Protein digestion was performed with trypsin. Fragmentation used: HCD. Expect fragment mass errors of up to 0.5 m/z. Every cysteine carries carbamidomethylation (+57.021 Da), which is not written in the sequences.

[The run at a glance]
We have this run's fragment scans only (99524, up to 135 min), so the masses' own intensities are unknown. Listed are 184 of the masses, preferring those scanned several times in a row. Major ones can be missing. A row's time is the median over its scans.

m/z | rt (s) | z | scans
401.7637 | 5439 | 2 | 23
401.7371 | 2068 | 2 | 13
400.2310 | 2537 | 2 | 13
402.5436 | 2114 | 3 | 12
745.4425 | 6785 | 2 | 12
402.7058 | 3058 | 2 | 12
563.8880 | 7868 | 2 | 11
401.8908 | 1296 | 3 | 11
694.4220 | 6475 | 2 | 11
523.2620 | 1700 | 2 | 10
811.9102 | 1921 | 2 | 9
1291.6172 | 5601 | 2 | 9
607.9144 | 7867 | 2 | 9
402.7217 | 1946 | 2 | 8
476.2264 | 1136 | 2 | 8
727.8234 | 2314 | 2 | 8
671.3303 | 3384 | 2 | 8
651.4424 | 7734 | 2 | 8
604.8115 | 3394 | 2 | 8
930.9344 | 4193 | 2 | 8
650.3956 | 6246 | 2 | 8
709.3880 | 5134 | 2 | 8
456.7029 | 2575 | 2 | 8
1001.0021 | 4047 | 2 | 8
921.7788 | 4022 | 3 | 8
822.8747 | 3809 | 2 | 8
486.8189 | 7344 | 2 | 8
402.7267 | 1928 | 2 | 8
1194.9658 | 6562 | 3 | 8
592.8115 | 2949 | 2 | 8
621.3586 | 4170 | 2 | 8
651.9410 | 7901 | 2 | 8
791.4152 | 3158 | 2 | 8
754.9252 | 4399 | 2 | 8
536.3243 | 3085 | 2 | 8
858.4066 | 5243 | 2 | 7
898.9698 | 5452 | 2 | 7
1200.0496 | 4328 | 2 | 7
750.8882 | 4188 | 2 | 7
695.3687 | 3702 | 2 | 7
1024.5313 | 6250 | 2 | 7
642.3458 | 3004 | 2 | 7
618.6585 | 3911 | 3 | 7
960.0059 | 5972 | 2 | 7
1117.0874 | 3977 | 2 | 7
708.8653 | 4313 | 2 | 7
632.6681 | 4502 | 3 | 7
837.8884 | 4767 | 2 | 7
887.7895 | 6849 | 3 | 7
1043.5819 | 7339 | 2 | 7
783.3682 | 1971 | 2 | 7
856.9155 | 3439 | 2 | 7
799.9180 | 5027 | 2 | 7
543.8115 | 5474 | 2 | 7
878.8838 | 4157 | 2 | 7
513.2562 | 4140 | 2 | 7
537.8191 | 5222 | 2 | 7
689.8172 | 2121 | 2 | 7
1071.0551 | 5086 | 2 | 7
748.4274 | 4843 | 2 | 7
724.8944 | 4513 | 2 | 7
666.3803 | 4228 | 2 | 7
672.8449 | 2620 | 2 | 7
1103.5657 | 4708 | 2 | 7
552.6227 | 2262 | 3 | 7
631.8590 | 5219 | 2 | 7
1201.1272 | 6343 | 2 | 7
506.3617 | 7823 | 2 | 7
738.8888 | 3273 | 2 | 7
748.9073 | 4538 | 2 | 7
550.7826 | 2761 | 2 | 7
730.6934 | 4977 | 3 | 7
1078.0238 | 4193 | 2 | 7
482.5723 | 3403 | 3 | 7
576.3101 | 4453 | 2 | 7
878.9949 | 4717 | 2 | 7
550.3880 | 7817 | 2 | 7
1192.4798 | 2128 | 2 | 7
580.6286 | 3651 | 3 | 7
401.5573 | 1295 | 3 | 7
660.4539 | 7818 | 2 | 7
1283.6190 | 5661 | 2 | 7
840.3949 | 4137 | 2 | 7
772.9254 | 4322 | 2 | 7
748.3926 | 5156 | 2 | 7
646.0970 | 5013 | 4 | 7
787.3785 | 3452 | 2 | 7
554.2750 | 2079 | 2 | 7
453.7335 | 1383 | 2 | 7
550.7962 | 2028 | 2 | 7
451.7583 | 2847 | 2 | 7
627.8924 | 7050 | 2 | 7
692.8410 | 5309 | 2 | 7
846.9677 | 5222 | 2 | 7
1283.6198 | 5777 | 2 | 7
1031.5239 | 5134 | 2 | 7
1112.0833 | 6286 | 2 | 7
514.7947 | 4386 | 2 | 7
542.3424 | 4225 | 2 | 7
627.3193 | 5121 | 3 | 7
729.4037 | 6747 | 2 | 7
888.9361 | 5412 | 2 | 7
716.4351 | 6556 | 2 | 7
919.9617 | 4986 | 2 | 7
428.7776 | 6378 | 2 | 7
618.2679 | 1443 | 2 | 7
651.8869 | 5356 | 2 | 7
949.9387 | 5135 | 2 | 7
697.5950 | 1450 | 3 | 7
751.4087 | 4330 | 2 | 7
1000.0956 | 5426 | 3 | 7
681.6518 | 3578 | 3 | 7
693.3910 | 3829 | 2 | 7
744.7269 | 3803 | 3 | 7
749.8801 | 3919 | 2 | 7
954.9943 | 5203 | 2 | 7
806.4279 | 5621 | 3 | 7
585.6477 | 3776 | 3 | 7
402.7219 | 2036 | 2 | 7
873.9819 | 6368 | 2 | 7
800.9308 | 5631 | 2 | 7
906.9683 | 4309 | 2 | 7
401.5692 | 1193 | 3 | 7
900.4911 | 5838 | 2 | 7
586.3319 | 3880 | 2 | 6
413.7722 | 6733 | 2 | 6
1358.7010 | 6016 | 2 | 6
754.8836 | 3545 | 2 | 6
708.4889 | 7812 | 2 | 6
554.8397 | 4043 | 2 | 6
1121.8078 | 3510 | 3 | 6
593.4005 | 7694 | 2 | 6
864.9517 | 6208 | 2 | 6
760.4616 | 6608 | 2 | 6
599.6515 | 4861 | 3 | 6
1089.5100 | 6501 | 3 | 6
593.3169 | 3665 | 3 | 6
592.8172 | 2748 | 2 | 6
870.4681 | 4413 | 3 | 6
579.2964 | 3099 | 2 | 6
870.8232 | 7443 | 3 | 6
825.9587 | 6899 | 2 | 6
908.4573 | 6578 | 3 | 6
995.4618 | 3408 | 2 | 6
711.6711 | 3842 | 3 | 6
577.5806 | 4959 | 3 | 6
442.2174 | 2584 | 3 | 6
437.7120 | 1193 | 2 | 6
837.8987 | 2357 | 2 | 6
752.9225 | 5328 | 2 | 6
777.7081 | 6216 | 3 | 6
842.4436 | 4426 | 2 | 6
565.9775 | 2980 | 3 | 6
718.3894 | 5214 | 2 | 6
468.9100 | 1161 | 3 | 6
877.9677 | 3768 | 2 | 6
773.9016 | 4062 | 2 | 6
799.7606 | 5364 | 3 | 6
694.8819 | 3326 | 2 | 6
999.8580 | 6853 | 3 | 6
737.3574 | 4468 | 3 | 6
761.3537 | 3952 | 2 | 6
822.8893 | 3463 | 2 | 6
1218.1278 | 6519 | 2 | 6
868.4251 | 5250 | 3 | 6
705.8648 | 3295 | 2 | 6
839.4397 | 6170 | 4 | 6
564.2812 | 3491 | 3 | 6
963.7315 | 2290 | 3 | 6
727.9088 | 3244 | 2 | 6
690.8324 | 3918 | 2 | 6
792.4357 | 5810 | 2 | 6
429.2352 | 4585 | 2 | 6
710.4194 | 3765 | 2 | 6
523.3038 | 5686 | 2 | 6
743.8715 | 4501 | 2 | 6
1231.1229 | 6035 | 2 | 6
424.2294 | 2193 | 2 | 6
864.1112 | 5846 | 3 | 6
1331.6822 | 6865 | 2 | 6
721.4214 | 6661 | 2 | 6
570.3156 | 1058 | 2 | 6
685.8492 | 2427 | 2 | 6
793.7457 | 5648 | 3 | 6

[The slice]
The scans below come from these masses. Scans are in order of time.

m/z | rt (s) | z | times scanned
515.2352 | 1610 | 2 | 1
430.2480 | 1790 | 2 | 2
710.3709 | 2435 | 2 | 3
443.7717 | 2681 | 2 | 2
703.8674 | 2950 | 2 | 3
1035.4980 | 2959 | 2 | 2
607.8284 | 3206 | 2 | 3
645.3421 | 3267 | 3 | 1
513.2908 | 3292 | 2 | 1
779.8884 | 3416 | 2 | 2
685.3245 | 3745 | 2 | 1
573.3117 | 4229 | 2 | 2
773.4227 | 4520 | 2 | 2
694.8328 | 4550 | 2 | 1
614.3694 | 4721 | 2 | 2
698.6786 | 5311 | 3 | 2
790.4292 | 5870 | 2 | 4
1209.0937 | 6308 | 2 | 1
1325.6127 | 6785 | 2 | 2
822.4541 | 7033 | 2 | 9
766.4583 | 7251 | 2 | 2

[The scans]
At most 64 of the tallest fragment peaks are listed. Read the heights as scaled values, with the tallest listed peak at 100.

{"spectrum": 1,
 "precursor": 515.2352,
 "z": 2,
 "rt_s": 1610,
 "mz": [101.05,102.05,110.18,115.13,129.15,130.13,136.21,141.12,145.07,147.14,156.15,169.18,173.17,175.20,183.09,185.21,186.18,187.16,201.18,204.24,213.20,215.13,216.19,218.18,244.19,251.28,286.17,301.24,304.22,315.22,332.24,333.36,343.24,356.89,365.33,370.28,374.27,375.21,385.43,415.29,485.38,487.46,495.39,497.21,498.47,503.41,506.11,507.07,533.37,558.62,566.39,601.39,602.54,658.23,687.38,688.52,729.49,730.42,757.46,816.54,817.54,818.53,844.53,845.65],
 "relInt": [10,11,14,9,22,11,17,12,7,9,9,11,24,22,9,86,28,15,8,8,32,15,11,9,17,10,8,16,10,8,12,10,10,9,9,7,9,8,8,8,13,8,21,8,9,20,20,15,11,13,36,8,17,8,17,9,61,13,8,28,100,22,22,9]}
Peak labels: 115.13 -> b2 | 136.21 -> immonium Y | 147.14 -> y1 | 186.18 -> b3 | 201.18 -> y2-17 | 218.18 -> y2 | 301.24 -> b4 | 315.22 -> y3-17 | 332.24 -> y3 | 365.33 -> y6^2+ | 495.39 -> y4 | 566.39 -> y5 | 729.49 -> y6 | 730.42 -> y6 isotope | 844.53 -> y7 | 845.65 -> y7 isotope
Putative peptide: GGADYAYNAK, probability 99%

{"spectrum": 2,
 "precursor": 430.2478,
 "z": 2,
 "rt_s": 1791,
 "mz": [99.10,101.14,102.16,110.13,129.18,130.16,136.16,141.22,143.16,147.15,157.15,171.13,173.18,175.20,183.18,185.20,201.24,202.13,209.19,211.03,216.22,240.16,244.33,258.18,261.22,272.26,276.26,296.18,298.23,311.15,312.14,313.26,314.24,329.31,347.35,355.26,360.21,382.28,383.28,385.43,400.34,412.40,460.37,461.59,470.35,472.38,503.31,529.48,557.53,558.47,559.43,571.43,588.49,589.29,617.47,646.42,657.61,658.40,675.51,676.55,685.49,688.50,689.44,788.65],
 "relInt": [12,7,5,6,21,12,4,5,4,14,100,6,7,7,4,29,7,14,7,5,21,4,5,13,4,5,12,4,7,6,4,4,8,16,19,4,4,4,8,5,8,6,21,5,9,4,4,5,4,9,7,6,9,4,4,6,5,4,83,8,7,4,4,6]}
Peak labels: 129.18 -> y1-18 | 147.15 -> y1 | 157.15 -> a2 | 185.20 -> b2 | 244.33 -> a3 | 258.18 -> y2-18 | 272.26 -> b3 | 276.26 -> y2 | 329.31 -> y3-18 or y6-18^2+ | 347.35 -> y3 | 382.28 -> b4-18 | 383.28 -> b4-17 | 400.34 -> b4 | 460.37 -> y4 | 571.43 -> y5-17 | 588.49 -> y5 | 675.51 -> y6 | 676.55 -> y6 isotope | 685.49 -> a7
Putative peptide: ALSQLAEK, probability 99%

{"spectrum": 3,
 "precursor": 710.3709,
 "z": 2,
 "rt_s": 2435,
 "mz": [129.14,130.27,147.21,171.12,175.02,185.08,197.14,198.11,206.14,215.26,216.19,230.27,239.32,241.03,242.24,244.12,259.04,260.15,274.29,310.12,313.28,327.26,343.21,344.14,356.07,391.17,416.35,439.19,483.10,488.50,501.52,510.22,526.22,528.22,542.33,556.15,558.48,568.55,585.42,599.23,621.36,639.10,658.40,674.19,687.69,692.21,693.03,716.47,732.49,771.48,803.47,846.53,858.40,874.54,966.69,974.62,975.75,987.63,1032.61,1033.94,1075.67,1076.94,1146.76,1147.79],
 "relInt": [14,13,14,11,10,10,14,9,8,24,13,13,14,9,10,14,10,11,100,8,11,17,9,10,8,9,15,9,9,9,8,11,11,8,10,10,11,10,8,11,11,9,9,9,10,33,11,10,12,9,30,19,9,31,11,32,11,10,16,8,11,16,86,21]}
Peak labels: 274.29 -> y2 | 416.35 -> b3-17 | 732.49 -> y8 | 803.47 -> y9 | 846.53 -> b8 | 874.54 -> y10 | 974.62 -> b10 | 975.75 -> b10 isotope | 987.63 -> y11 | 1146.76 -> b12 | 1147.79 -> b12 isotope
Putative peptide: FRELAASAGAGDVR, probability 99%

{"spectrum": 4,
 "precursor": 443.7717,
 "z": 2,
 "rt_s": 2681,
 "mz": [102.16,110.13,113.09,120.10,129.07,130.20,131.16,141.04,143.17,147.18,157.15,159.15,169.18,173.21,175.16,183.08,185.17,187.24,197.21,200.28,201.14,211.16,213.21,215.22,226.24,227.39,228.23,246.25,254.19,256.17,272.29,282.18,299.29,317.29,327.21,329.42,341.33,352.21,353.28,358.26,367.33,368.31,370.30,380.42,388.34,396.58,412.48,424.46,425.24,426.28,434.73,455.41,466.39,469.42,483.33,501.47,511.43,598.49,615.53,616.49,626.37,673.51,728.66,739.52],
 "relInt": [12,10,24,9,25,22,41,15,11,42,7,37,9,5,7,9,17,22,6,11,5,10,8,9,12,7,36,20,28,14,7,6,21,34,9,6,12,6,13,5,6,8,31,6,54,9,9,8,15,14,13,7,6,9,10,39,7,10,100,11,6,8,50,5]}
Peak labels: 131.16 -> a2 | 141.04 -> b2-18 | 147.18 -> y1 | 159.15 -> b2 | 228.23 -> y2-18 | 246.25 -> y2 | 254.19 -> b3-18 | 272.29 -> b3 | 299.29 -> y3-18 | 317.29 -> y3 | 358.26 -> a4 | 368.31 -> b4-18 | 388.34 -> y4 | 434.73 -> prec-18^2+ | 501.47 -> y5 | 615.53 -> y6 | 616.49 -> y6 isotope | 728.66 -> y7
Putative peptide: GTLNIAAVK, probability 99%

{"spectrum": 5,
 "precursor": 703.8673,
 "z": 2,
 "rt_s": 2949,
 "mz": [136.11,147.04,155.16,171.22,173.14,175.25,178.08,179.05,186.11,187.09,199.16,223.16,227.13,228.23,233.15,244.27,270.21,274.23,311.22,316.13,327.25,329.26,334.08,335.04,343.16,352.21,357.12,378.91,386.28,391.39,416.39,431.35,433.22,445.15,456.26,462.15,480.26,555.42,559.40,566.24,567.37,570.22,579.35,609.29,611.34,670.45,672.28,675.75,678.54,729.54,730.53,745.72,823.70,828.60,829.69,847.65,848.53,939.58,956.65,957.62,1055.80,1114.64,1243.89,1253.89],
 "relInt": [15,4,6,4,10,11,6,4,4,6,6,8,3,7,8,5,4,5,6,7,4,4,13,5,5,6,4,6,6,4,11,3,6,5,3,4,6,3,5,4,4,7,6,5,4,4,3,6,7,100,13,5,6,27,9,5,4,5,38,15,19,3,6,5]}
Peak labels: 175.25 -> y1 | 223.16 -> a2 | 233.15 -> b2-18 | 274.23 -> y2 | 352.21 -> b3 | 579.35 -> b5 | 678.54 -> b6 | 729.54 -> y6 | 730.53 -> y6 isotope | 828.60 -> y7 | 829.69 -> y7 isotope | 939.58 -> y8-17 | 956.65 -> y8 | 957.62 -> y8 isotope | 1055.80 -> y9 | 1243.89 -> y11
Putative peptide: YSTVQVPQETVR, probability 99%

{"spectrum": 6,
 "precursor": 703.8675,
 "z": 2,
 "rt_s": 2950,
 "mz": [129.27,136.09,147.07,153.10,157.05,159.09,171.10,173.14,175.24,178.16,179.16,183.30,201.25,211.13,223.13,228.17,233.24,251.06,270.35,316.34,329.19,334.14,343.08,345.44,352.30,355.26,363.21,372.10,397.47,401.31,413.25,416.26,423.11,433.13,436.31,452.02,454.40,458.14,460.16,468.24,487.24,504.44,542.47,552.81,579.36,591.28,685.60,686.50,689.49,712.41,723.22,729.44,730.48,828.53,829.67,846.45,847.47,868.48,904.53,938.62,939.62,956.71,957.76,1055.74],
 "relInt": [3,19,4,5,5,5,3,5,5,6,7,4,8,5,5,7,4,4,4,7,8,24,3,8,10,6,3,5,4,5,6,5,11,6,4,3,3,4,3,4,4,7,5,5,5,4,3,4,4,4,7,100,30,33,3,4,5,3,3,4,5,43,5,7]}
Same precursor as scan 5 and at about the same time. The peaks in common include that scan's b3, b5, y1, y6, y7, y8 and y9.
Peak labels: 175.24 -> y1 | 233.24 -> b2-18 | 334.14 -> b3-18 | 352.30 -> b3 | 504.44 -> y4 | 579.36 -> b5 | 729.44 -> y6 | 730.48 -> y6 isotope | 828.53 -> y7 | 829.67 -> y7 isotope | 938.62 -> y8-18 | 939.62 -> y8-17 | 956.71 -> y8 | 957.76 -> y8 isotope | 1055.74 -> y9
Putative peptide: YSTVQVPQETVR, probability 99%

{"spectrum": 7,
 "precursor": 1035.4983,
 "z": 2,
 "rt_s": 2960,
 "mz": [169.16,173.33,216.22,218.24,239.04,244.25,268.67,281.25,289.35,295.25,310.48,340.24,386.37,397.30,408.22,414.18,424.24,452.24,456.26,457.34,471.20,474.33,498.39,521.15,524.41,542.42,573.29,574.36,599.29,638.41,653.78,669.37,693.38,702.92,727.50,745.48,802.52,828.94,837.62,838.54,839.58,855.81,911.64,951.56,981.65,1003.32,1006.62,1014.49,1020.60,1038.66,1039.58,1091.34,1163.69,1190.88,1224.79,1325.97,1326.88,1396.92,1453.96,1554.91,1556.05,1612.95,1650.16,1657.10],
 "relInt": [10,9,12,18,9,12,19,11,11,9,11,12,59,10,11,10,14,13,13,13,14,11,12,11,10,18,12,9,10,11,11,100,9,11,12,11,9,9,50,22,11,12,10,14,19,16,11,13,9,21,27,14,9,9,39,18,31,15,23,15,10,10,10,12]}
Peak labels: 218.24 -> y2 | 289.35 -> y3 | 340.24 -> b4-18 | 386.37 -> y4 | 397.30 -> b5-18 | 457.34 -> y5 | 498.39 -> b6-18 | 669.37 -> y7 | 727.50 -> b9-18 | 745.48 -> b9 | 837.62 -> y9 | 838.54 -> y9 isotope | 981.65 -> y11 | 1020.60 -> y12-18 | 1038.66 -> y12 | 1224.79 -> y13 | 1396.92 -> y15 | 1453.96 -> y16 | 1554.91 -> y17 | 1556.05 -> y17 isotope
Putative peptide: GTQAGTTGATWGGSPAPDAPAAK, probability 99%

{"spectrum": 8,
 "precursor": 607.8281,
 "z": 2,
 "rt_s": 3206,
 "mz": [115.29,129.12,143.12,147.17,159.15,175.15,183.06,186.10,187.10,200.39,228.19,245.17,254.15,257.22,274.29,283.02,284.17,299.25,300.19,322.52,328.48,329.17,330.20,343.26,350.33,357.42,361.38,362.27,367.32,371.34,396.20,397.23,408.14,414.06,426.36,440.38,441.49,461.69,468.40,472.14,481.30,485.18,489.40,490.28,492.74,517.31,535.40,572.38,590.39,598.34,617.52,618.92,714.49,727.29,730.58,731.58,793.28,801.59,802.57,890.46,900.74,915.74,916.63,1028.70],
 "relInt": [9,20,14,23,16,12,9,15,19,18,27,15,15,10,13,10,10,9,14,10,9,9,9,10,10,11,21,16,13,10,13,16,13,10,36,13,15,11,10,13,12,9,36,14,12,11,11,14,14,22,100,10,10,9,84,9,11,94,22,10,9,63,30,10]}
Peak labels: 159.15 -> a2 | 175.15 -> y1 | 187.10 -> b2 | 274.29 -> y2 | 300.19 -> b3 | 361.38 -> y3 | 396.20 -> b4-18 | 397.23 -> b4-17 | 468.40 -> b5-17 | 485.18 -> b5 | 489.40 -> y4 | 490.28 -> y4 isotope | 598.34 -> b6 | 617.52 -> y5 | 730.58 -> y6 | 731.58 -> y6 isotope | 801.59 -> y7 | 802.57 -> y7 isotope | 915.74 -> y8 | 916.63 -> y8 isotope | 1028.70 -> y9
Putative peptide: ADLNALQQSVR, probability 99%

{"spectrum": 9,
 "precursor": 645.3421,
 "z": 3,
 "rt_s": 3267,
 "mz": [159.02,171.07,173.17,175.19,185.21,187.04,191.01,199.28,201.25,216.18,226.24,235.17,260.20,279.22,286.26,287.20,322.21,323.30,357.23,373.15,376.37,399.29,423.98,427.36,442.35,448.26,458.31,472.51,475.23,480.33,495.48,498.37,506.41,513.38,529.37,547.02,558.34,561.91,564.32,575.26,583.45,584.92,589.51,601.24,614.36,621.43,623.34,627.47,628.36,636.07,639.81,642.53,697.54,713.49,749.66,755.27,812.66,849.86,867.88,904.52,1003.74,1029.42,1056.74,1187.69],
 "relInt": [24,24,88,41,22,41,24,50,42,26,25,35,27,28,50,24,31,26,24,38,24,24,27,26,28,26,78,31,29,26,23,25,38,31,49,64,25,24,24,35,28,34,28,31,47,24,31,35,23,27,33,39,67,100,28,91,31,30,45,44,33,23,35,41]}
Peak labels: 173.17 -> a2 | 175.19 -> y1 | 201.25 -> b2 | 357.23 -> y7^2+ | 442.35 -> y12^3+ | 458.31 -> y4 | 480.33 -> b9^2+ | 506.41 -> b5-17 | 529.37 -> y5 | 561.91 -> b10^2+ | 639.81 -> prec-18^3+ | 642.53 -> y6 | 713.49 -> y7 | 755.27 -> y14^2+ | 812.66 -> y8 | 867.88 -> y16^2+ | 1187.69 -> y11
Putative peptide: SLPKPSHPDYVALAPADR, probability 99%

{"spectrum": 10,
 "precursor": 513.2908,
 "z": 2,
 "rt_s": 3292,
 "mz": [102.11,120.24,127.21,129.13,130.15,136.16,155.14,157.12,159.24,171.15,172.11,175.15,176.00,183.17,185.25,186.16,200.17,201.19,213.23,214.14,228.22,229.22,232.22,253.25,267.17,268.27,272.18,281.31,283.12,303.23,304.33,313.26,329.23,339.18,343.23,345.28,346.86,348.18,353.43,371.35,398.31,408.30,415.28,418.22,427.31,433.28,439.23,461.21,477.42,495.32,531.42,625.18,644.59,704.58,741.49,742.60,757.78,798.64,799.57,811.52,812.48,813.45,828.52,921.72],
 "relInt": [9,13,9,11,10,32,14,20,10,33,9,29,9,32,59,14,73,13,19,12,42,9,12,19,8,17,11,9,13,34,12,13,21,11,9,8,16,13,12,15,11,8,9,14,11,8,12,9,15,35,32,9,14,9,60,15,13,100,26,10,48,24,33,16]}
Peak labels: 157.12 -> y1-18 | 175.15 -> y1 | 200.17 -> a2 | 228.22 -> b2 | 267.17 -> b3-18 | 268.27 -> b3-17 | 303.23 -> y2 | 371.35 -> y6^2+ | 418.22 -> y3 | 477.42 -> b5-18 | 495.32 -> b5 | 531.42 -> y4 | 741.49 -> y6 | 742.60 -> y6 isotope | 798.64 -> y7 | 799.57 -> y7 isotope
Putative peptide: NLGPILDQR, probability 99%

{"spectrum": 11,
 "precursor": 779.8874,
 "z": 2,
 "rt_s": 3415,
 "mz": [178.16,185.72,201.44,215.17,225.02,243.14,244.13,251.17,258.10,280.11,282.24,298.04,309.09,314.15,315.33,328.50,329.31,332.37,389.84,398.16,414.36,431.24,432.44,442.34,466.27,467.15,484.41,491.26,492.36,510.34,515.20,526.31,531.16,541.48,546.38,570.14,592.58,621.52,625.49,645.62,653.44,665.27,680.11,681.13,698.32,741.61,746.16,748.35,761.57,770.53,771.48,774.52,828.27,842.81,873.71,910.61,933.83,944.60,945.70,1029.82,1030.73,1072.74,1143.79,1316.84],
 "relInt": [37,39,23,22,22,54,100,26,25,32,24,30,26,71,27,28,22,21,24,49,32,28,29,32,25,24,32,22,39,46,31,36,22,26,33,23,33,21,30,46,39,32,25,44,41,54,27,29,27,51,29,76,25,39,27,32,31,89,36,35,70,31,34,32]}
Peak labels: 215.17 -> a2 | 243.14 -> b2 | 432.44 -> y4 | 526.31 -> b5-18 | 546.38 -> y6 | 645.62 -> y7 | 774.52 -> y8 | 873.71 -> y9 | 944.60 -> y10 | 945.70 -> y10 isotope | 1072.74 -> y12 | 1316.84 -> y14
Putative peptide: ELEDGAAVEVGGVSAR, probability 99%

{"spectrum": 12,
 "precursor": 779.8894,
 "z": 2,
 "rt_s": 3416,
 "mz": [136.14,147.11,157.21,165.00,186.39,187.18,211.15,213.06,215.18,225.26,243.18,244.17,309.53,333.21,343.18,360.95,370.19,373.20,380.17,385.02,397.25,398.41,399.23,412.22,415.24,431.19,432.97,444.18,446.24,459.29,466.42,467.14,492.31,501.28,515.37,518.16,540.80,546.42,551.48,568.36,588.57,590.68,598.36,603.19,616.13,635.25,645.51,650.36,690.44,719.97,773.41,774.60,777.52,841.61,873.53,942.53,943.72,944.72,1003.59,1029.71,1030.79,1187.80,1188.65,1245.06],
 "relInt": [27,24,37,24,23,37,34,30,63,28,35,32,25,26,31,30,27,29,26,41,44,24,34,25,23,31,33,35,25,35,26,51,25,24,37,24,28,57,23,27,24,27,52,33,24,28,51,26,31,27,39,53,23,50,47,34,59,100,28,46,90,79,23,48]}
The same precursor as scan 11 and at about the same time. Shared peaks include scan 11's b2, y6, y7, y8, y9 and y10.
Peak labels: 157.21 -> y1-18 | 215.18 -> a2 | 225.26 -> b2-18 | 243.18 -> b2 | 333.21 -> y3 | 415.24 -> y4-17 | 546.42 -> y6 | 645.51 -> y7 | 774.60 -> y8 | 873.53 -> y9 | 944.72 -> y10 | 1187.80 -> y13 | 1188.65 -> y13 isotope
Putative peptide: ELEDGAAVEVGGVSAR, probability 99%

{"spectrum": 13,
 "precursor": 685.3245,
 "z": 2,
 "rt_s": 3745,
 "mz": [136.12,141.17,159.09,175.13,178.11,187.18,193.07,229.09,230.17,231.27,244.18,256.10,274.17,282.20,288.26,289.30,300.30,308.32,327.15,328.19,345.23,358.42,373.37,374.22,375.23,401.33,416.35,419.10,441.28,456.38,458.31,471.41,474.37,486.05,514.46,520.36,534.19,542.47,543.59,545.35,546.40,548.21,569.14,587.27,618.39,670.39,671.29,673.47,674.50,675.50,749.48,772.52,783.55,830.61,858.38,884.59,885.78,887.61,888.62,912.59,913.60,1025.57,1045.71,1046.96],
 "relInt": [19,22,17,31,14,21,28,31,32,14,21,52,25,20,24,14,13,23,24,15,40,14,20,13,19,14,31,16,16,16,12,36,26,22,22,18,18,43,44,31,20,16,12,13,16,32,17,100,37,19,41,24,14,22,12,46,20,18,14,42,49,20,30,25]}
Peak labels: 136.12 -> immonium Y | 159.09 -> a2 | 175.13 -> y1 | 187.18 -> b2 | 256.10 -> b3-18 | 274.17 -> b3 | 288.26 -> y2 | 327.15 -> b4-18 | 345.23 -> b4 | 375.23 -> y6^2+ | 416.35 -> y3 | 458.31 -> b5 | 618.39 -> y5 | 749.48 -> y6 | 912.59 -> y7 | 1025.57 -> y8
Putative peptide: ADSALYMSDQLR, probability 99%

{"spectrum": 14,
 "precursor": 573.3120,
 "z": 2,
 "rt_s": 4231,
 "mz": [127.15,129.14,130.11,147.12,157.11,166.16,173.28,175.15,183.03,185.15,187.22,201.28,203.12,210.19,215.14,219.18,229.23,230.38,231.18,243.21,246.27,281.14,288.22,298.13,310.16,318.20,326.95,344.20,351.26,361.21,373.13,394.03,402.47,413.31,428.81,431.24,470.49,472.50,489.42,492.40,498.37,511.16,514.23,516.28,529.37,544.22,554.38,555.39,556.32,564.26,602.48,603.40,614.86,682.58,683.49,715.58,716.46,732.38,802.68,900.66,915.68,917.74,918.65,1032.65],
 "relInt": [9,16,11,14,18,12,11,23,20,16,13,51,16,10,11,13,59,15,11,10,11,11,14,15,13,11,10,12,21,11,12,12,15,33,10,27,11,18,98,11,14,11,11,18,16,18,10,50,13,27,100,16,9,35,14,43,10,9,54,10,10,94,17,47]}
Peak labels: 175.15 -> y1 | 201.28 -> a2 | 229.23 -> b2 | 288.22 -> y2 | 344.20 -> b3 | 413.31 -> b4-18 | 431.24 -> b4 | 489.42 -> y4 | 564.26 -> prec-18^2+ | 602.48 -> y5 | 603.40 -> y5 isotope | 715.58 -> y6 | 716.46 -> y6 isotope | 802.68 -> y7 | 917.74 -> y8 | 918.65 -> y8 isotope | 1032.65 -> y9
Putative peptide: LDDSLISNIR, probability 99%

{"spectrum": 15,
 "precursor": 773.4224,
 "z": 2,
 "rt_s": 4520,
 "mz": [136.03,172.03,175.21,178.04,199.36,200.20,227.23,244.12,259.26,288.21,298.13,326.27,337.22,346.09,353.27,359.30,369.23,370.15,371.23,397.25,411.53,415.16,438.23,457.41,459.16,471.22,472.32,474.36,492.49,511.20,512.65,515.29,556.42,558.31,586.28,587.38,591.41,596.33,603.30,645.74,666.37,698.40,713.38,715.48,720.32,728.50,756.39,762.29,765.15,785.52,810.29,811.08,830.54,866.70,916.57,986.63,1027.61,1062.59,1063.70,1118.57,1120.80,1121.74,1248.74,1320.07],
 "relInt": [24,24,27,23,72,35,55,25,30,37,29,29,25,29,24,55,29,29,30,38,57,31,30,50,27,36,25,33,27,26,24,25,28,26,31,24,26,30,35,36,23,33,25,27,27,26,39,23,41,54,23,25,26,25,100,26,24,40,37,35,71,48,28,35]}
Peak labels: 175.21 -> y1 | 199.36 -> a2 | 227.23 -> b2 | 288.21 -> y2 | 298.13 -> b3 | 359.30 -> y3 | 415.16 -> y7^2+ | 459.16 -> y8^2+ | 715.48 -> y6 | 916.57 -> y8 | 1120.80 -> y10 | 1121.74 -> y10 isotope | 1248.74 -> y11
Putative peptide: LLAQGFSNQDIALR, probability 99%

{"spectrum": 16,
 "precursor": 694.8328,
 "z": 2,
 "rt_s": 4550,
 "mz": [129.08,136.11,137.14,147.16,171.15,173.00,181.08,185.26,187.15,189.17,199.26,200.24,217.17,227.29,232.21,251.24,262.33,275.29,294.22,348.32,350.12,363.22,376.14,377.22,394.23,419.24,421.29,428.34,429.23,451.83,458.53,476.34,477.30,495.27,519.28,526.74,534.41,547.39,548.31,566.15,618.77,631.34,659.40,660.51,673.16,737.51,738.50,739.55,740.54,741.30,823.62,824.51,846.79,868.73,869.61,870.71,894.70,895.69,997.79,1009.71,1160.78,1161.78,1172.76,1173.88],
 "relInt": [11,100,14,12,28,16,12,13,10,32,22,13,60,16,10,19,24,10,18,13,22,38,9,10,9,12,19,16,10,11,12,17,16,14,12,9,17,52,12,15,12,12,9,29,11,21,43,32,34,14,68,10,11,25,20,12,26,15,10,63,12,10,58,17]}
Peak labels: 136.11 -> immonium Y | 147.16 -> y1 | 189.17 -> a2 | 199.26 -> b2-18 | 217.17 -> b2 | 262.33 -> y2 | 363.22 -> y3 | 476.34 -> y4 | 495.27 -> b4 | 547.39 -> y5 | 566.15 -> b5 | 660.51 -> y6 | 823.62 -> y7 | 894.70 -> y8 | 895.69 -> y8 isotope | 1009.71 -> y9 | 1172.76 -> y10 | 1173.88 -> y10 isotope
Putative peptide: TDYDAYIALTDK, probability 99%

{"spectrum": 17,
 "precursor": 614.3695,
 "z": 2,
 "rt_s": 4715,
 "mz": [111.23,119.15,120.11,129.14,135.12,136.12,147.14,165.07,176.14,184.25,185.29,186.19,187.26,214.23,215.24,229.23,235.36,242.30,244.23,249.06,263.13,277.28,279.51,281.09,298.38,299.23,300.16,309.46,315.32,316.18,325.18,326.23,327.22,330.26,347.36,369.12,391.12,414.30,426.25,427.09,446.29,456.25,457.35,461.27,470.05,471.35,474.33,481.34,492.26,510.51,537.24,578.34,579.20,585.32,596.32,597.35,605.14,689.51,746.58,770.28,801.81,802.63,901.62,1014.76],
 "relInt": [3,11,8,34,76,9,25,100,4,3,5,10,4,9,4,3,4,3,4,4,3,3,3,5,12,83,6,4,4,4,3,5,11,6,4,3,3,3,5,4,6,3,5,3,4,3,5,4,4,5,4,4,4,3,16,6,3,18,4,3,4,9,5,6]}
Peak labels: 129.14 -> y1-18 | 147.14 -> y1 | 186.19 -> a2 | 214.23 -> b2 | 299.23 -> a3 | 327.22 -> b3 | 330.26 -> y3-17 | 347.36 -> y3 | 426.25 -> b4 | 446.29 -> y4 | 596.32 -> b6 | 597.35 -> b6 isotope | 689.51 -> y7 | 802.63 -> y8 | 901.62 -> y9 | 1014.76 -> y10
Putative peptide: NVLVLGGEVLSK, probability 99%

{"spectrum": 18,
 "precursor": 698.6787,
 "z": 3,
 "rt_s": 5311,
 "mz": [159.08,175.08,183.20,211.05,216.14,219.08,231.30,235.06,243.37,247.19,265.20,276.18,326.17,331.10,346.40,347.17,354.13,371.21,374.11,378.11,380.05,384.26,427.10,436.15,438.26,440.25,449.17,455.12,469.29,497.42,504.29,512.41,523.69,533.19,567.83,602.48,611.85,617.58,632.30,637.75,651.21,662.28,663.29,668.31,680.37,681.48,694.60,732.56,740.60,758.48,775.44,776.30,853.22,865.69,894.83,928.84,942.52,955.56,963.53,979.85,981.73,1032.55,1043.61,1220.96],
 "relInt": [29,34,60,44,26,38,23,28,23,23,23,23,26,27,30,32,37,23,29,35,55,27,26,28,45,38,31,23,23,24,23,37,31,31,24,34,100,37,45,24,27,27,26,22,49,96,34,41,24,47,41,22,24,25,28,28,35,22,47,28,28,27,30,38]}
Peak labels: 159.08 -> a2 | 276.18 -> y2 | 331.10 -> b6^2+ | 380.05 -> y6^2+ | 512.41 -> y4 | 758.48 -> y6 | 775.44 -> b7 | 776.30 -> b7 isotope | 1043.61 -> y9
Putative peptide: DATFKPDYLDGLVM[+15.9949]HVEK, probability 99%

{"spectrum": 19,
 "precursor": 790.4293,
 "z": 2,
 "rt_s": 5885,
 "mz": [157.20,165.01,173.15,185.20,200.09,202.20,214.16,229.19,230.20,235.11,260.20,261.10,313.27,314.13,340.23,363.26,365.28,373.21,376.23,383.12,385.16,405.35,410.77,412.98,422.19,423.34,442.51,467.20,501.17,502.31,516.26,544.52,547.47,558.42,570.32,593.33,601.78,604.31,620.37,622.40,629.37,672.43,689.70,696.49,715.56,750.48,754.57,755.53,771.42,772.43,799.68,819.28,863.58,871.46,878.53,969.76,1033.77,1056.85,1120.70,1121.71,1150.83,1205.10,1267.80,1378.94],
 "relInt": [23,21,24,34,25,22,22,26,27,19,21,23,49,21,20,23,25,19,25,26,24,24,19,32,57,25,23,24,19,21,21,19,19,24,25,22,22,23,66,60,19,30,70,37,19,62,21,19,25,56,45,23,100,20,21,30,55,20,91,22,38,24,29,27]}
Peak labels: 157.20 -> a2 | 185.20 -> b2 | 313.27 -> b3 | 365.28 -> y3 | 405.35 -> y4-17 | 422.19 -> y4 | 547.47 -> b5 | 604.31 -> b6 | 622.40 -> y6 | 750.48 -> y7 | 863.58 -> y8 | 1033.77 -> y10 | 1120.70 -> y11 | 1121.71 -> y11 isotope | 1267.80 -> y12
Putative peptide: LAQFSGILQSLGM[+15.9949]AK, probability 99%

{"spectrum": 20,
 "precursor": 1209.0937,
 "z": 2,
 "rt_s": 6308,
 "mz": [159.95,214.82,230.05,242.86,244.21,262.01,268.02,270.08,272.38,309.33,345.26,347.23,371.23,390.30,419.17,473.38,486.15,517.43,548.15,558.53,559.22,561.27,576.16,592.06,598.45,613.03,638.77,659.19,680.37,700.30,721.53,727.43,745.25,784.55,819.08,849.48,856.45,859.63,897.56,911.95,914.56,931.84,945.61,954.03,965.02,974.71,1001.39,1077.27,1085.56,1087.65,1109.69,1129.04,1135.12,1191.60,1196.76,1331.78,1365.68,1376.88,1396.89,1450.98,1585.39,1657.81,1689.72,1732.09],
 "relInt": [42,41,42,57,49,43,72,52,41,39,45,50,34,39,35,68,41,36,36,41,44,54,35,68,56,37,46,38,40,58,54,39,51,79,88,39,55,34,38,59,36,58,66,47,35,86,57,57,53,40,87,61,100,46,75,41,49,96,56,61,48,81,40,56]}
Peak labels: no assignments
Putative peptide: unidentified

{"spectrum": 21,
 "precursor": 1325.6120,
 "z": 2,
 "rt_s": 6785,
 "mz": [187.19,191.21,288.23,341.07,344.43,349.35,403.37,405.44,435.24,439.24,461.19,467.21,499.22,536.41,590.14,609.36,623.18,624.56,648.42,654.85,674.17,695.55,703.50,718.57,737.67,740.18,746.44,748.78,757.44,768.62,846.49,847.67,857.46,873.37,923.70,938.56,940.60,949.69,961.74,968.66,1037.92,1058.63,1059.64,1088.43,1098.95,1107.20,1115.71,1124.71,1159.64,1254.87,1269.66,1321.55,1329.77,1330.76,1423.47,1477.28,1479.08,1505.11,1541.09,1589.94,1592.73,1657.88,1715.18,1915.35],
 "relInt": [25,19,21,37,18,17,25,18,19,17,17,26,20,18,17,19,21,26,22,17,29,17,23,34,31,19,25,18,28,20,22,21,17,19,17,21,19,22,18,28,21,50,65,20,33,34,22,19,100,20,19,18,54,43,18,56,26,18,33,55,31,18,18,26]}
Peak labels: 403.37 -> y3 | 846.49 -> y8 | 961.74 -> y9 | 1058.63 -> y10 | 1159.64 -> y11 | 1329.77 -> y13 | 1330.76 -> y13 isotope | 1589.94 -> y15 | 1592.73 -> b15
Putative peptide: EATGFDDPDILFGITPDEAAGDEVR, probability 90%

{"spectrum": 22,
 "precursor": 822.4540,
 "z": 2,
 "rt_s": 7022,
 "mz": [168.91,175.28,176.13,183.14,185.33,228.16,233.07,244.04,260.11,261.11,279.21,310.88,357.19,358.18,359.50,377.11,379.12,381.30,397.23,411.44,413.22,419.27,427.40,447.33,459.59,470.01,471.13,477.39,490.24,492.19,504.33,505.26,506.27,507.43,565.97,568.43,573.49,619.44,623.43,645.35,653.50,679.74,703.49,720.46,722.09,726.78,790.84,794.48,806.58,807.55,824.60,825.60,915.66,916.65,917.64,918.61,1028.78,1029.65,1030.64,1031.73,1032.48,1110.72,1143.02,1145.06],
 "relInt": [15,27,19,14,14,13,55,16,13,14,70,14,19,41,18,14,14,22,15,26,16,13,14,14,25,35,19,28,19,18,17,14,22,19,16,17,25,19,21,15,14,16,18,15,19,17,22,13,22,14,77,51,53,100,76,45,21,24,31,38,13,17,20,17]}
Peak labels: no assignments
Putative peptide: unknown

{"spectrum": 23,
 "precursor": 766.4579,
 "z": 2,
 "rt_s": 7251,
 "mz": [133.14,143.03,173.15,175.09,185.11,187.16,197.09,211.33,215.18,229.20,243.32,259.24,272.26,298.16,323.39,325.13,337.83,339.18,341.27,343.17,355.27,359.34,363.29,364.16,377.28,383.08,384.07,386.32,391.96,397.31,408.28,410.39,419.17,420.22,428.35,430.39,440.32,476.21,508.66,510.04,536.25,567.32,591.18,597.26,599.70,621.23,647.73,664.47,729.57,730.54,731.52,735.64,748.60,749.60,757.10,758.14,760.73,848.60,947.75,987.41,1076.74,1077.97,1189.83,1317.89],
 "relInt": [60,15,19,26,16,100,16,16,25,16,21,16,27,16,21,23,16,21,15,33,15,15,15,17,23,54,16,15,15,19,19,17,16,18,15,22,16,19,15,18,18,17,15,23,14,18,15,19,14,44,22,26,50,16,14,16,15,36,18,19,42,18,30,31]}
Peak labels: 187.16 -> a2 | 215.18 -> b2 | 272.26 -> b3 | 343.17 -> b4 | 428.35 -> a5 | 430.39 -> y4 | 567.32 -> b6-18 | 664.47 -> y6 | 735.64 -> y7 | 848.60 -> y8 | 947.75 -> y9 | 1076.74 -> y10 | 1189.83 -> y11 | 1317.89 -> y13
Putative peptide: TLGAIEVIAYAVLAK, probability 99%

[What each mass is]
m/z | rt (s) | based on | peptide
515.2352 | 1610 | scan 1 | GGADYAYNAK
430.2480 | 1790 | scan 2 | ALSQLAEK
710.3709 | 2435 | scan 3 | FRELAASAGAGDVR
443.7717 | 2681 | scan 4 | GTLNIAAVK
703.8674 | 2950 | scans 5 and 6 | YSTVQVPQETVR
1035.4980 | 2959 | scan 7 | GTQAGTTGATWGGSPAPDAPAAK
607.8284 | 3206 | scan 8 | ADLNALQQSVR
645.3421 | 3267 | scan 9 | SLPKPSHPDYVALAPADR
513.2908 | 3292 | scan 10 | NLGPILDQR
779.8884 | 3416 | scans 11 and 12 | ELEDGAAVEVGGVSAR
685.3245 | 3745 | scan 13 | ADSALYMSDQLR
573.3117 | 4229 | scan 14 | LDDSLISNIR
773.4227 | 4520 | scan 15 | LLAQGFSNQDIALR
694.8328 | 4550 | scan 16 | TDYDAYIALTDK
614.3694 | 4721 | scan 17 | NVLVLGGEVLSK
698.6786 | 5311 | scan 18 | DATFKPDYLDGLVM[+15.9949]HVEK
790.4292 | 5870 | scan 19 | LAQFSGILQSLGM[+15.9949]AK
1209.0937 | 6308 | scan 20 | not assigned
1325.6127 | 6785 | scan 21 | EATGFDDPDILFGITPDEAAGDEVR
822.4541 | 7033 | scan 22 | not assigned
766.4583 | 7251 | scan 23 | TLGAIEVIAYAVLAK